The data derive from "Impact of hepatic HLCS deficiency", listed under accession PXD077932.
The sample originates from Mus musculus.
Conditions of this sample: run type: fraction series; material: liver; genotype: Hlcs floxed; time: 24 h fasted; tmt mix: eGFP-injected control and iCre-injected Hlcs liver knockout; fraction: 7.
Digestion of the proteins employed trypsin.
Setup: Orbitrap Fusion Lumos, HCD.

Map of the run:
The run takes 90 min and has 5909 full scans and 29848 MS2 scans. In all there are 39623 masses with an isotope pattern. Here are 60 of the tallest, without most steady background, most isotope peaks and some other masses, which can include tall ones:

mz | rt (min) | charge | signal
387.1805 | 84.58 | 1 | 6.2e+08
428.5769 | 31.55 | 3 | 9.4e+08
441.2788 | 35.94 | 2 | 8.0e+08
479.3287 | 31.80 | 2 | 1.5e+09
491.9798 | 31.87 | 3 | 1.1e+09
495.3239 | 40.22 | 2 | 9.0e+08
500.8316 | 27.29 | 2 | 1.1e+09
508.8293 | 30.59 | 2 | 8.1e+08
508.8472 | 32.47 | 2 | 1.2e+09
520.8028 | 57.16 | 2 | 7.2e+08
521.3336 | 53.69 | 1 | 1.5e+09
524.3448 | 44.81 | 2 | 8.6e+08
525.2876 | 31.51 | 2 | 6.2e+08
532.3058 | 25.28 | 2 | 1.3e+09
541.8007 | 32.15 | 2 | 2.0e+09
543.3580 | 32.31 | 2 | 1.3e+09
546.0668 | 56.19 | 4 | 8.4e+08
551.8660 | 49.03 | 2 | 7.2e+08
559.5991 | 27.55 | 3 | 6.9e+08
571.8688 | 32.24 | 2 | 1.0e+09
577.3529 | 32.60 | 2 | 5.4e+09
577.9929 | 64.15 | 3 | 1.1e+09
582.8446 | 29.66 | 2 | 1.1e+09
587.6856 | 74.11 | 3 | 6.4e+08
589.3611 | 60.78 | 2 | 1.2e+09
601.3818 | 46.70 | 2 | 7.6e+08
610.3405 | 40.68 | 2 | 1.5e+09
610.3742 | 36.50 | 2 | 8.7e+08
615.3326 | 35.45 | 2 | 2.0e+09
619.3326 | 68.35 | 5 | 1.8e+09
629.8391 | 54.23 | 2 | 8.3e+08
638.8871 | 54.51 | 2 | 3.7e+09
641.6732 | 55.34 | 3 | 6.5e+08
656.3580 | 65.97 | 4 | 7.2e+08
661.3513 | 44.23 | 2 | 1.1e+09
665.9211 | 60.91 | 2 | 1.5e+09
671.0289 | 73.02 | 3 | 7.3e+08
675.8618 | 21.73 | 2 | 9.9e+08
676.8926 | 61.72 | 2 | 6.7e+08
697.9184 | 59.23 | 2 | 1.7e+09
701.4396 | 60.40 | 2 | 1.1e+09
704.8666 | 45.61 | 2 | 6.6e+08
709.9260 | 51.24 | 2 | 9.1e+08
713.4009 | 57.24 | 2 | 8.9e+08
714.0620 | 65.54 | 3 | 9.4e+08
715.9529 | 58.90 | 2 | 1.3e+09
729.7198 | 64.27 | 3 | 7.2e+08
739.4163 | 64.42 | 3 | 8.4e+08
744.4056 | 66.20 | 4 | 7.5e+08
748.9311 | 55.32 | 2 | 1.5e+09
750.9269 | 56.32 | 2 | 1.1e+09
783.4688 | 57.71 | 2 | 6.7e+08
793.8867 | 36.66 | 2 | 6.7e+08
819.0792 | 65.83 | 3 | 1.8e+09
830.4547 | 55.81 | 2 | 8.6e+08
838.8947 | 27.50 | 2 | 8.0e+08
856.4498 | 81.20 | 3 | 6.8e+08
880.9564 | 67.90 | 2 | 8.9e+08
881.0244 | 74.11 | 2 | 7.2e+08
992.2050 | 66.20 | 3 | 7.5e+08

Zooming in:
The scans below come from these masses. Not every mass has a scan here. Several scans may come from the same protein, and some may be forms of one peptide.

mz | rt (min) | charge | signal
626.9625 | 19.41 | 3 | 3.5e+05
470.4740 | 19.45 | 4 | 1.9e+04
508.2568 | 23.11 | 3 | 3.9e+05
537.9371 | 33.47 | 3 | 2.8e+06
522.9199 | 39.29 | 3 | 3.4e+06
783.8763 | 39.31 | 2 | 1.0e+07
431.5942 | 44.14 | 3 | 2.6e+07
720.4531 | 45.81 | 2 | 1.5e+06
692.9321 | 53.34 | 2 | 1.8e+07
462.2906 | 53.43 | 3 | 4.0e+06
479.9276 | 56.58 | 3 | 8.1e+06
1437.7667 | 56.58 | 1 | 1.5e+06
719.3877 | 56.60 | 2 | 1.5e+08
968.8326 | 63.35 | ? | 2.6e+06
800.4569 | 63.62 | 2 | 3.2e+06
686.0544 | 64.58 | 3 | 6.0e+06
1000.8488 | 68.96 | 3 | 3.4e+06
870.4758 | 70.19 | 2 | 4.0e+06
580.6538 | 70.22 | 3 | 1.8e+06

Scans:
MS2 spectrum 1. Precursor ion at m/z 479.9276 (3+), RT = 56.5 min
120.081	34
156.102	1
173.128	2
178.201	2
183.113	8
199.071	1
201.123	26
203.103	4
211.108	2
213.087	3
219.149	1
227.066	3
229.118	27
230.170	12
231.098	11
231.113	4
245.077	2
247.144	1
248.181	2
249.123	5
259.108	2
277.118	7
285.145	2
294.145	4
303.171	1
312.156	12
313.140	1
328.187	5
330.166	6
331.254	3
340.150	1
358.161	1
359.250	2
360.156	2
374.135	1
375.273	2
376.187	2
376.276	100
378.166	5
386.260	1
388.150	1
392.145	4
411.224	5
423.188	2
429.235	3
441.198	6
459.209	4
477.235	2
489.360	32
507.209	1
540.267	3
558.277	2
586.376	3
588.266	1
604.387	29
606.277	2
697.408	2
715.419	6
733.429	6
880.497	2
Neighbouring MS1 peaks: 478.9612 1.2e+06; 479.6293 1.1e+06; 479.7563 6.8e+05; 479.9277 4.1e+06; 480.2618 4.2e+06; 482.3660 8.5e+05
Labelled peaks: 120.08 = imm(F); 201.12 = a2; 203.10 = internal-TE-CO; 211.11 = b2-H2O; 213.09 = internal-TE-H2O; 227.07 = internal-ED-H2O; 229.12 = b2; 230.17 = tag ion; 231.10 = internal-TE; 245.08 = internal-ED; 249.12 = internal-EF-CO; 259.11 = internal-EF-H2O; 277.12 = internal-EF; 312.16 = internal-EVT-H2O; 328.19 = b3; 330.17 = internal-EVT; 340.15 = internal-EDI-H2O; 358.16 = internal-EDI; 359.25 = y1-NH3; 360.16 = internal-TEF-H2O; 374.14 = internal-FED-H2O; 376.28 = y1; 378.17 = internal-TEF; 392.15 = internal-FED; 411.22 = b4-H2O; 429.24 = b4; 459.21 = internal-EVTE; 477.24 = internal-VTEF; 489.36 = y2; 507.21 = internal-TEFE; 540.27 = b5-H2O; 558.28 = b5; 586.38 = y3-H2O; 604.39 = y3; 715.42 = y4-H2O; 733.43 = y4; 880.50 = y5
Possible identities:
1. VEVTEFEDIK(+229.16), very high

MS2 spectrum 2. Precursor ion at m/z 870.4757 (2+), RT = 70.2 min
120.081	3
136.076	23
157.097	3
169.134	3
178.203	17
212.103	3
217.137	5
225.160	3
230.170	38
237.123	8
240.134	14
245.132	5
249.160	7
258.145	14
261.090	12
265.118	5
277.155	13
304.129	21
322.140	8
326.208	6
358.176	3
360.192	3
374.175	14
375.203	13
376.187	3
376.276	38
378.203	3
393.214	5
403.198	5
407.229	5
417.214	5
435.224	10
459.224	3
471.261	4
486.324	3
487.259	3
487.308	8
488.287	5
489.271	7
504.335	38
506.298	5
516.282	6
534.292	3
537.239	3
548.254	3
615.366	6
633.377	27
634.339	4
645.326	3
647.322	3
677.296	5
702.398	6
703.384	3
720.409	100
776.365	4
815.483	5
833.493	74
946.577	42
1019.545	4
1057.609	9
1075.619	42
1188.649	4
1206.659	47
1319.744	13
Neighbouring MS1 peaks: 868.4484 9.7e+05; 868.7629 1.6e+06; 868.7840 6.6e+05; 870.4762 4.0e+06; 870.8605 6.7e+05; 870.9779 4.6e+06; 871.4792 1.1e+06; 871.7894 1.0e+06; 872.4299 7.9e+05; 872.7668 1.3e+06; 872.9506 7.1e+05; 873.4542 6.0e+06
Labelled peaks: 136.08 = imm(Y); 157.10 = b2; 217.14 = internal-LM-CO; 230.17 = tag ion; 237.12 = internal-TY-CO; 240.13 = b3-H2O; 245.13 = internal-LM; 249.16 = internal-YL-CO; 258.15 = b3; 261.09 = internal-ME; 265.12 = internal-TY; 277.16 = internal-YL; 304.13 = internal-GTY-H2O; 322.14 = internal-GTY; 360.19 = internal-TYL-H2O; 374.18 = internal-LME; 376.28 = y1; 378.20 = internal-TYL; 403.20 = b4-H2O; 435.22 = internal-GTYL; 486.32 = y2-H2O; 487.26 = internal-LMEL; 487.31 = y2-NH3; 504.34 = y2; 506.30 = a5; 516.28 = b5-H2O; 534.29 = b5; 537.24 = internal-YLME; 615.37 = y3-H2O; 633.38 = y3; 647.32 = b6-H2O; 702.40 = y4-H2O; 703.38 = y4-NH3; 720.41 = y4; 776.37 = b7-H2O; 815.48 = y5-H2O; 833.49 = y5; 946.58 = y6; 1057.61 = y7-H2O; 1075.62 = y7; 1188.65 = y8-H2O; 1206.66 = y8; 1319.74 = y9
Possible identities:
1. VGTYLMELLSEQK(+229.16), very high

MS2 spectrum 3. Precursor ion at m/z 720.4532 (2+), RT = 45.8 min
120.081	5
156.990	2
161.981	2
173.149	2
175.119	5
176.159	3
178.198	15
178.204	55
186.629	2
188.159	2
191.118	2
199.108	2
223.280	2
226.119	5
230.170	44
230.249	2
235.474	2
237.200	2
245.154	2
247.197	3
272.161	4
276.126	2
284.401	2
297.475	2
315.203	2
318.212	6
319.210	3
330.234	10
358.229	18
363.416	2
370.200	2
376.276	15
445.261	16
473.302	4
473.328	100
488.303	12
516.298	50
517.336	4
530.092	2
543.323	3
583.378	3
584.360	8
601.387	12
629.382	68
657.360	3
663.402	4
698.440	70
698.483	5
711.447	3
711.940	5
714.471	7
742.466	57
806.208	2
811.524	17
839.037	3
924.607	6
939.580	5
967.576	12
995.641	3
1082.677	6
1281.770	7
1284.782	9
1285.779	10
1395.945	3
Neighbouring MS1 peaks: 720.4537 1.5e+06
Labelled peaks: 226.12 = internal-PQ; 230.17 = tag ion; 272.16 = internal-SAI; 330.23 = a1; 358.23 = b1; 376.28 = y1; 445.26 = b2; 473.33 = y2; 488.30 = a3; 516.30 = b3; 583.38 = y3-H2O; 584.36 = y3-NH3; 601.39 = y3; 629.38 = b4; 698.44 = y4; 711.45 = p-H2O 2+; 711.94 = p-NH3 2+; 714.47 = a5; 742.47 = b5; 811.52 = y5; 924.61 = y6; 939.58 = a7; 967.58 = b7; 995.64 = y7; 1082.68 = y8
Possible identities:
1. (+229.16)-QSAILPQPK(+229.16), very high

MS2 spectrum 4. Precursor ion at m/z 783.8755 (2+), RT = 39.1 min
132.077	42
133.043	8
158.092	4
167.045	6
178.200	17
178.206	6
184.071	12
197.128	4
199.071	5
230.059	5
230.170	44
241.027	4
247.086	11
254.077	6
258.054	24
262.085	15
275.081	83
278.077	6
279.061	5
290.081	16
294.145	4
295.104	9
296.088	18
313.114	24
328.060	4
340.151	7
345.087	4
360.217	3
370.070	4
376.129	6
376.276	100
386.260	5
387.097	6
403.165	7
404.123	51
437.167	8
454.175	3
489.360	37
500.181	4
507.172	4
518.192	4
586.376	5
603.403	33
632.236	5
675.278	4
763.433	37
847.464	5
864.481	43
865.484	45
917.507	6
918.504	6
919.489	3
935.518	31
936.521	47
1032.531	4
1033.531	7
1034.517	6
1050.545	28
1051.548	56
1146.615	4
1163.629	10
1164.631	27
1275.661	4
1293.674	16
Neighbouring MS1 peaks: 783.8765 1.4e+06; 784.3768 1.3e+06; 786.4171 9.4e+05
Labelled peaks: 133.04 = imm(C(cam)); 230.17 = tag ion; 247.09 = a2; 258.05 = b2-NH3; 262.09 = internal-TC(+57.02); 275.08 = b2; 290.08 = internal-C(+57.02)E; 376.13 = a3; 376.28 = y1; 387.10 = b3-NH3; 403.17 = internal-C(+57.02)EL; 404.12 = b3; 489.36 = y2; 500.18 = b4-NH3; 518.19 = internal-C(+57.02)ELD; 586.38 = y3-NH3; 603.40 = y3; 632.24 = b5; 763.43 = y4; 864.48 = y5; 865.48 = y5 iso1; 917.51 = y6-H2O; 918.50 = y6-H2O iso1; 935.52 = y6; 1032.53 = y7-H2O; 1050.55 = y7; 1163.63 = y8
Possible identities:
1. NC(+57.02)ELDATC(+57.02)NIK(+229.16), very high

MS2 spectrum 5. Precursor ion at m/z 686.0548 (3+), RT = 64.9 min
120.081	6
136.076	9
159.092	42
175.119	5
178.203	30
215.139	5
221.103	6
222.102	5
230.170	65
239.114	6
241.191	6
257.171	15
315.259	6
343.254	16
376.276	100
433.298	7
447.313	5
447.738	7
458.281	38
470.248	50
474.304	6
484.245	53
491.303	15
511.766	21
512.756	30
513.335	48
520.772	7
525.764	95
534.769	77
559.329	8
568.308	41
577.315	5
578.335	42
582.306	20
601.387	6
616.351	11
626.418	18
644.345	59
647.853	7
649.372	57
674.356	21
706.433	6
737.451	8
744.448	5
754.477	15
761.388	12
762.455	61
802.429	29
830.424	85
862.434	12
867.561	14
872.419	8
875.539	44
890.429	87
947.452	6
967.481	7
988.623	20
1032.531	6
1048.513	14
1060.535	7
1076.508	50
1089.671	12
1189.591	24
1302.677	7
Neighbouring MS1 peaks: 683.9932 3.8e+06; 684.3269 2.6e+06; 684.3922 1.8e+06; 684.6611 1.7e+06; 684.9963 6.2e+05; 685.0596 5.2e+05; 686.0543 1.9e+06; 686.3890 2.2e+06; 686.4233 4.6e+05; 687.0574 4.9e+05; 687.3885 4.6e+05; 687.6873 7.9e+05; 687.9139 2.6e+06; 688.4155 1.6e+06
Labelled peaks: 159.09 = imm(W); 230.17 = tag ion; 257.17 = y2 2+; 376.28 = y1; 513.34 = y2; 559.33 = b3; 626.42 = y3; 674.36 = b4; 737.45 = y4-NH3; 754.48 = y4; 761.39 = b5; 862.43 = a6; 867.56 = y5; 872.42 = b6-H2O; 890.43 = b6; 1048.51 = a7; 1076.51 = b7; 1189.59 = b8; 1302.68 = b9
Possible identities:
1. (+229.16)-SLEDSEWLIQIHK(+229.16), very high

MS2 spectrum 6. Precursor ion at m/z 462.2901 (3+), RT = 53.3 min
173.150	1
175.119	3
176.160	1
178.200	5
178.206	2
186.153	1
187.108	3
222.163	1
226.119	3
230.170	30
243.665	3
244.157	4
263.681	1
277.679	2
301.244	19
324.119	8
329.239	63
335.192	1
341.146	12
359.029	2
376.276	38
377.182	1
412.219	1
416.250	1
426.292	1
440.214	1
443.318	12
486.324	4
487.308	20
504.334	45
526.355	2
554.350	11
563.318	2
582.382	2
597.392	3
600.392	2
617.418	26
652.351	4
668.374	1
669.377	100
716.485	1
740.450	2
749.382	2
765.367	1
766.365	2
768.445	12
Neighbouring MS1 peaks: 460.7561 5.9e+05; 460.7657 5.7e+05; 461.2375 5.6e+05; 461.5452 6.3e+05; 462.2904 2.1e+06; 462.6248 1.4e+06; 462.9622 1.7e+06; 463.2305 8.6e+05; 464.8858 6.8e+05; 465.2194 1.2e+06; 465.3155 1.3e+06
Labelled peaks: 226.12 = internal-PQ; 230.17 = tag ion; 244.16 = y2-NH3 2+; 301.24 = a1; 329.24 = b1; 341.15 = internal-PQD; 376.28 = y1; 426.29 = b2; 440.21 = internal-PQDV; 486.32 = y2-H2O; 487.31 = y2-NH3; 504.33 = y2; 526.36 = a3; 554.35 = b3; 600.39 = y3-NH3; 617.42 = y3; 652.35 = b4-NH3; 669.38 = b4; 716.49 = y4; 740.45 = a5; 768.45 = b5
Possible identities:
1. (+229.16)-VPQDVLQK(+229.16), very high

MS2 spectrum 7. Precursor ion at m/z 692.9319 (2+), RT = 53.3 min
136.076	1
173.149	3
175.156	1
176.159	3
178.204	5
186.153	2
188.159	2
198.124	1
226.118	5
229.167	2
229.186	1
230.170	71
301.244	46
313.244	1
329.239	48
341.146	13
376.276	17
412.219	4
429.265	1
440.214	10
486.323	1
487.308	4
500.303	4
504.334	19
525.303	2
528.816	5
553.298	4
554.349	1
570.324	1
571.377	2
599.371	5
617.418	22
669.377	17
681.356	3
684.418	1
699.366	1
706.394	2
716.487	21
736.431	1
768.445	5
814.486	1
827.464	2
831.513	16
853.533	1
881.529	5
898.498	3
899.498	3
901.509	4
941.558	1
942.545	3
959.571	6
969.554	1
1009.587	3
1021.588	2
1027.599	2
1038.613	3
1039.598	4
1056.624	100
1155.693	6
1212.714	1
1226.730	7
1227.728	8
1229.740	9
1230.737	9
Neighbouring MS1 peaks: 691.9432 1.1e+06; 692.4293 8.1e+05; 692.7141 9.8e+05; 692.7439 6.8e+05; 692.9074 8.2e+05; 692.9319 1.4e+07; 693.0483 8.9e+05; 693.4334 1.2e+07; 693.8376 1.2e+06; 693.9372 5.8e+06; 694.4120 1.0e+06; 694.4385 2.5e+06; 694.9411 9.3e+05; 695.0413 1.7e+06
Same neutral mass as scan 6, in a different charge state and at about the same time. Recurring here: that scan's b1, b3, b4, b5, y1, y2, y3 and y4.
Labelled peaks: 198.12 = internal-PQ-CO; 226.12 = internal-PQ; 230.17 = tag ion; 301.24 = a1; 329.24 = b1; 341.15 = internal-PQD; 376.28 = y1; 440.21 = internal-PQDV; 486.32 = y2-H2O; 487.31 = y2-NH3; 504.33 = y2; 528.82 = y7 2+; 553.30 = internal-PQDVL; 554.35 = b3; 617.42 = y3; 669.38 = b4; 681.36 = internal-PQDVLQ; 684.42 = p-NH3 2+; 716.49 = y4; 768.45 = b5; 814.49 = y5-NH3; 831.51 = y5; 853.53 = a6; 881.53 = b6; 941.56 = y6-H2O; 942.55 = y6-NH3; 959.57 = y6; 1009.59 = b7; 1038.61 = y7-H2O; 1039.60 = y7-NH3; 1056.62 = y7
Possible identities:
1. (+229.16)-VPQDVLQK(+229.16), very high

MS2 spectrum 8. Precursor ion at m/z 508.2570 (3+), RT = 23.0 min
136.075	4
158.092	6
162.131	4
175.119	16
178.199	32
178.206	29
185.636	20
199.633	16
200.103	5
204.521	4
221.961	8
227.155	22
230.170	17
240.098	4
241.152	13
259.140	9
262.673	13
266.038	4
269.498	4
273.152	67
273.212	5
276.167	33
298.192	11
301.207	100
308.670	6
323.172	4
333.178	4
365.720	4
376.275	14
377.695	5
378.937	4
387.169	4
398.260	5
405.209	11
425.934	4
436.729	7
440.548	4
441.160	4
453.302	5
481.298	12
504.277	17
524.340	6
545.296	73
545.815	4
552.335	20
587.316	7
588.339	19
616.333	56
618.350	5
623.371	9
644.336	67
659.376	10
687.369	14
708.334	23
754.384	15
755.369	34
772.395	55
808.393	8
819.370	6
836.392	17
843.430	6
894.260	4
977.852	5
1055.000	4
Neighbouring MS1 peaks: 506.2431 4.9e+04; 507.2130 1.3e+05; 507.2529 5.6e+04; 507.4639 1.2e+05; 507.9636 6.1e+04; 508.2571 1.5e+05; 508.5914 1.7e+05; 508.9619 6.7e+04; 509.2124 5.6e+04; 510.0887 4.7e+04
Labelled peaks: 158.09 = y1-NH3; 175.12 = y1; 230.17 = tag ion; 259.14 = y2-NH3; 273.21 = a1; 276.17 = y2; 301.21 = b1; 387.17 = internal-PM(+15.99)AA; 398.26 = b2; 405.21 = y3; 481.30 = b3-CH4SO; 504.28 = y4; 545.30 = b3; 552.34 = b4-CH4SO; 587.32 = y5-CH4SO; 588.34 = a4; 616.33 = b4; 623.37 = b5-CH4SO; 644.34 = y6-CH4SO; 659.38 = a5; 687.37 = b5; 708.33 = y6; 772.40 = y7-CH4SO; 819.37 = y7-NH3; 836.39 = y7; 843.43 = y8-CH4SO
Possible identities:
1. (+229.16)-APM(+15.99)AAQGM(+15.99)VETR, very high

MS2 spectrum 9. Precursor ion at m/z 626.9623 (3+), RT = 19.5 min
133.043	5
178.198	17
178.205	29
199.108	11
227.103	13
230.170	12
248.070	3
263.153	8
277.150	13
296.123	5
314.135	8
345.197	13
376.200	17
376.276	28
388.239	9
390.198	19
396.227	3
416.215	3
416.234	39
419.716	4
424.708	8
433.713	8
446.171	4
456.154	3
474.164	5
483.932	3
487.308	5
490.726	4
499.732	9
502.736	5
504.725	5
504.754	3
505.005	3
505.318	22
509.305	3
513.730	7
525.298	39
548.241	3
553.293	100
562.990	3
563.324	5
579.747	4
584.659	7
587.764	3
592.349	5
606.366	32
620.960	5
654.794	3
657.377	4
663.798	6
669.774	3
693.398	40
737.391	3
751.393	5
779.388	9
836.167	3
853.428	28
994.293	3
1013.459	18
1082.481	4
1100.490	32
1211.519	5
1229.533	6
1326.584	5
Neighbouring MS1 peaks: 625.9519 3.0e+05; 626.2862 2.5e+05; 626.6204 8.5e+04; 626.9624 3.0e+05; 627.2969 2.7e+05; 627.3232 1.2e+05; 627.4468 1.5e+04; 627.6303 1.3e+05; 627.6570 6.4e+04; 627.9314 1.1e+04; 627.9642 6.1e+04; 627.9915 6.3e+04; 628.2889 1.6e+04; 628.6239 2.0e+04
Labelled peaks: 133.04 = imm(C(cam)); 199.11 = internal-PE-CO; 227.10 = internal-PE; 230.17 = tag ion; 248.07 = internal-SC(+57.02); 277.15 = b3 2+; 296.12 = internal-PES-H2O; 314.14 = internal-PES; 345.20 = b1; 376.28 = y1; 388.24 = a2; 390.20 = b5 2+; 416.23 = b2; 424.71 = b6-H2O 2+; 433.71 = b6 2+; 474.16 = internal-PESC(+57.02); 487.31 = y2-H2O; 504.73 = b7-H2O 2+; 505.32 = y2; 513.73 = b7 2+; 525.30 = a3; 553.29 = b3; 606.37 = y3; 620.96 = p-H2O 3+; 654.79 = y9-H2O 2+; 663.80 = y9 2+; 693.40 = y4; 751.39 = a5; 779.39 = b5; 853.43 = y5; 1013.46 = y6; 1082.48 = y7-H2O; 1100.49 = y7; 1211.52 = y8-H2O; 1229.53 = y8; 1326.58 = y9
Possible identities:
1. (+229.16)-DAHPESC(+57.02)C(+57.02)STEK(+229.16), very high

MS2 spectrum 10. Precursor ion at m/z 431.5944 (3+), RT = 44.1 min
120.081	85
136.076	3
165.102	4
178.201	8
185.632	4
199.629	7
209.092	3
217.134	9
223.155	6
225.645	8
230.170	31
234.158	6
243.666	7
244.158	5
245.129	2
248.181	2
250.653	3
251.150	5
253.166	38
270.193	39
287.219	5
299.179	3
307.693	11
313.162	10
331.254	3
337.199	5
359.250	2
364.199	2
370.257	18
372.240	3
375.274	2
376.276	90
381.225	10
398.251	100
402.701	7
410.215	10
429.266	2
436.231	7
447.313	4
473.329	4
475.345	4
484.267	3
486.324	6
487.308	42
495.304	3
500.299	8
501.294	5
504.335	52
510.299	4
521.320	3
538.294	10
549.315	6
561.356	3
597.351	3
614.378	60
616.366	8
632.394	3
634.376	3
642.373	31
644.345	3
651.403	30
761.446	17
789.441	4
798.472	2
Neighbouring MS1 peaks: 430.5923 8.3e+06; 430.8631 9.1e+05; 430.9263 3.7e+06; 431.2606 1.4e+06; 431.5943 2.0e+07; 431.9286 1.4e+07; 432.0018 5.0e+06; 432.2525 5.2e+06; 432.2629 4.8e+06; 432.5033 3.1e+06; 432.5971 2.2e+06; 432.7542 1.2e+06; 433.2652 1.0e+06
Labelled peaks: 120.08 = imm(F); 199.63 = b3 2+; 217.13 = internal-PF-CO; 230.17 = tag ion; 244.16 = y2-NH3 2+; 245.13 = internal-PF; 253.17 = b2-NH3; 270.19 = b2; 299.18 = y5 3+; 359.25 = y1-NH3; 370.26 = a3; 376.28 = y1; 381.23 = b3-NH3; 398.25 = b3; 486.32 = y2-H2O; 487.31 = y2-NH3; 495.30 = b4; 504.34 = y2; 614.38 = a5; 634.38 = y3-NH3; 642.37 = b5; 651.40 = y3; 761.45 = a6; 789.44 = b6; 798.47 = y4
Possible identities:
1. LRQPFFQK(+229.16), very high

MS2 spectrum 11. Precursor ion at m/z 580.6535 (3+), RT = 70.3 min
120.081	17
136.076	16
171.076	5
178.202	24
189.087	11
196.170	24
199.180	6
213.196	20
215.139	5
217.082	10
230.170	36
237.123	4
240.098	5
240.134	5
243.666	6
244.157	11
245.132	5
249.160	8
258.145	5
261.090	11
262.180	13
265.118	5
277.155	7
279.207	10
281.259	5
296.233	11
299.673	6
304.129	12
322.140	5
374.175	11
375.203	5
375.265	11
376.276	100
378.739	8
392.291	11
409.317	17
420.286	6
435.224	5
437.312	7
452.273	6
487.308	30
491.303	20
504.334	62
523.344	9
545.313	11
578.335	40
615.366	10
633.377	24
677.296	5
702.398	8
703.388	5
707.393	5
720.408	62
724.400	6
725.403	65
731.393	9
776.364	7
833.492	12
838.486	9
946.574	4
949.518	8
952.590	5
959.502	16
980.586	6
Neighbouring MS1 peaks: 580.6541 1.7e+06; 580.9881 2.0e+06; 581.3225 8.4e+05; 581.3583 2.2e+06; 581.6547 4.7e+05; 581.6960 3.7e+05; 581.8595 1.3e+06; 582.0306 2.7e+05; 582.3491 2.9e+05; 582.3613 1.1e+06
The same neutral mass as scan 2, at another charge and at about the same time. The peaks in common include that scan's b3, y1, y2, y3, y4, y5 and y6.
Labelled peaks: 136.08 = imm(Y); 230.17 = tag ion; 240.13 = b3-H2O; 244.16 = y2-NH3 2+; 258.15 = b3; 304.13 = internal-GTY-H2O; 322.14 = internal-GTY; 374.18 = internal-LME; 376.28 = y1; 435.22 = internal-GTYL; 487.31 = y2-NH3; 504.33 = y2; 615.37 = y3-H2O; 633.38 = y3; 702.40 = y4-H2O; 703.39 = y4-NH3; 720.41 = y4; 776.36 = b7-H2O; 833.49 = y5; 946.57 = y6
Possible identities:
1. VGTYLMELLSEQK(+229.16), very high

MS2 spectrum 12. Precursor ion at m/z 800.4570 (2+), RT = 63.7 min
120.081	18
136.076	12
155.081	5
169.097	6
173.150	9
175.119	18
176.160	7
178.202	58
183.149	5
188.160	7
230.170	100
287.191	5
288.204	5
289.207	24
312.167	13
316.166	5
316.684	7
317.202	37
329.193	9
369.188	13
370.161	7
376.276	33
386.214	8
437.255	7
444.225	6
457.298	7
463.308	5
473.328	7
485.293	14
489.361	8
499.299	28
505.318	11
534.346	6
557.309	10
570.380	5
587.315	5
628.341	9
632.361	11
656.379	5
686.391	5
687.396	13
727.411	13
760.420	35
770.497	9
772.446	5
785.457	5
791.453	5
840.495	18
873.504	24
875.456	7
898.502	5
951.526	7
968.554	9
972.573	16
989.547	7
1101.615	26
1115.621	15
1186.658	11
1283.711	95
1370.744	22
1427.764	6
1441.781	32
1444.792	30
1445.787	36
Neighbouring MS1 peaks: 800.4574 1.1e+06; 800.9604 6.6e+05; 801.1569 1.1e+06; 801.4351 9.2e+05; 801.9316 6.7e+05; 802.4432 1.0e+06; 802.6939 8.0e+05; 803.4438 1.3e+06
Labelled peaks: 120.08 = imm(F); 155.08 = internal-GP; 169.10 = internal-PA; 175.12 = y1; 230.17 = tag ion; 289.21 = a1; 312.17 = y3-NH3; 316.17 = internal-PAF; 317.20 = b1; 329.19 = y3; 369.19 = y4-NH3; 386.21 = y4; 444.23 = internal-PAFQ; 457.30 = a3; 485.29 = b3; 499.30 = y5; 557.31 = internal-PAFQL; 628.34 = y6; 632.36 = b4; 656.38 = internal-PAFQLV; 727.41 = y7; 760.42 = b5; 791.45 = p-H2O 2+; 840.50 = y8; 873.50 = b6; 951.53 = y9-NH3; 968.55 = y9; 972.57 = b7; 1101.62 = b8; 1115.62 = y10; 1186.66 = y11; 1283.71 = y12
Possible identities:
1. (+229.16)-SPAFQLVELGPGR, very high

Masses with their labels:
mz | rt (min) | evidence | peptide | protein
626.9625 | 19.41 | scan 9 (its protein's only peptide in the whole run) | (+229.16)-DAHPESC(+57.02)C(+57.02)STEK(+229.16) | Ggnbp2 (rests on one peptide)
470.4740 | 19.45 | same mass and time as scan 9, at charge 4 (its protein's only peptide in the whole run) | (+229.16)-DAHPESC(+57.02)C(+57.02)STEK(+229.16) | Ggnbp2 (rests on one peptide)
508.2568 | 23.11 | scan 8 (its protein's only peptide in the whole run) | (+229.16)-APM(+15.99)AAQGM(+15.99)VETR | Gna13 (rests on one peptide)
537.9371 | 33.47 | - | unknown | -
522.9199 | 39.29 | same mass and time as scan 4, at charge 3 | NC(+57.02)ELDATC(+57.02)NIK(+229.16) | F9
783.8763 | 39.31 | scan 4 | NC(+57.02)ELDATC(+57.02)NIK(+229.16) | F9
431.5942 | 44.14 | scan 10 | LRQPFFQK(+229.16) | Set
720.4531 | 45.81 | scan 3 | (+229.16)-QSAILPQPK(+229.16) | Set
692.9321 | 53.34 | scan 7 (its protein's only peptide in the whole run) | (+229.16)-VPQDVLQK(+229.16) | Sephs1 (rests on one peptide)
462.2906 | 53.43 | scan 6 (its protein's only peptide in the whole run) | (+229.16)-VPQDVLQK(+229.16) | Sephs1 (rests on one peptide)
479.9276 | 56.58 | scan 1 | VEVTEFEDIK(+229.16) | Set
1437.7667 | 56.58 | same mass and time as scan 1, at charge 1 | VEVTEFEDIK(+229.16) | Set
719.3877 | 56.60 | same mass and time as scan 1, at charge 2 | VEVTEFEDIK(+229.16) | Set
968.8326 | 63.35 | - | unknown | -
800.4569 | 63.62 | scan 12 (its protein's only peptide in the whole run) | (+229.16)-SPAFQLVELGPGR | Ndufaf7 (rests on one peptide)
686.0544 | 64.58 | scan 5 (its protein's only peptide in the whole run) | (+229.16)-SLEDSEWLIQIHK(+229.16) | Sbf1 (rests on one peptide)
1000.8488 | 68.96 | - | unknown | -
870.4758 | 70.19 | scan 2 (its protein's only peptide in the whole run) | VGTYLMELLSEQK(+229.16) | Etnppl (rests on one peptide)
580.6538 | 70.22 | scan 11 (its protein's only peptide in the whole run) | VGTYLMELLSEQK(+229.16) | Etnppl (rests on one peptide)

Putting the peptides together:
- Scans 1, 3 and 10: 3 peptides of Protein SET (Set, Q9EQU5). These scans cover residues 6-14, 75-82 and 122-131 of its 289 residues.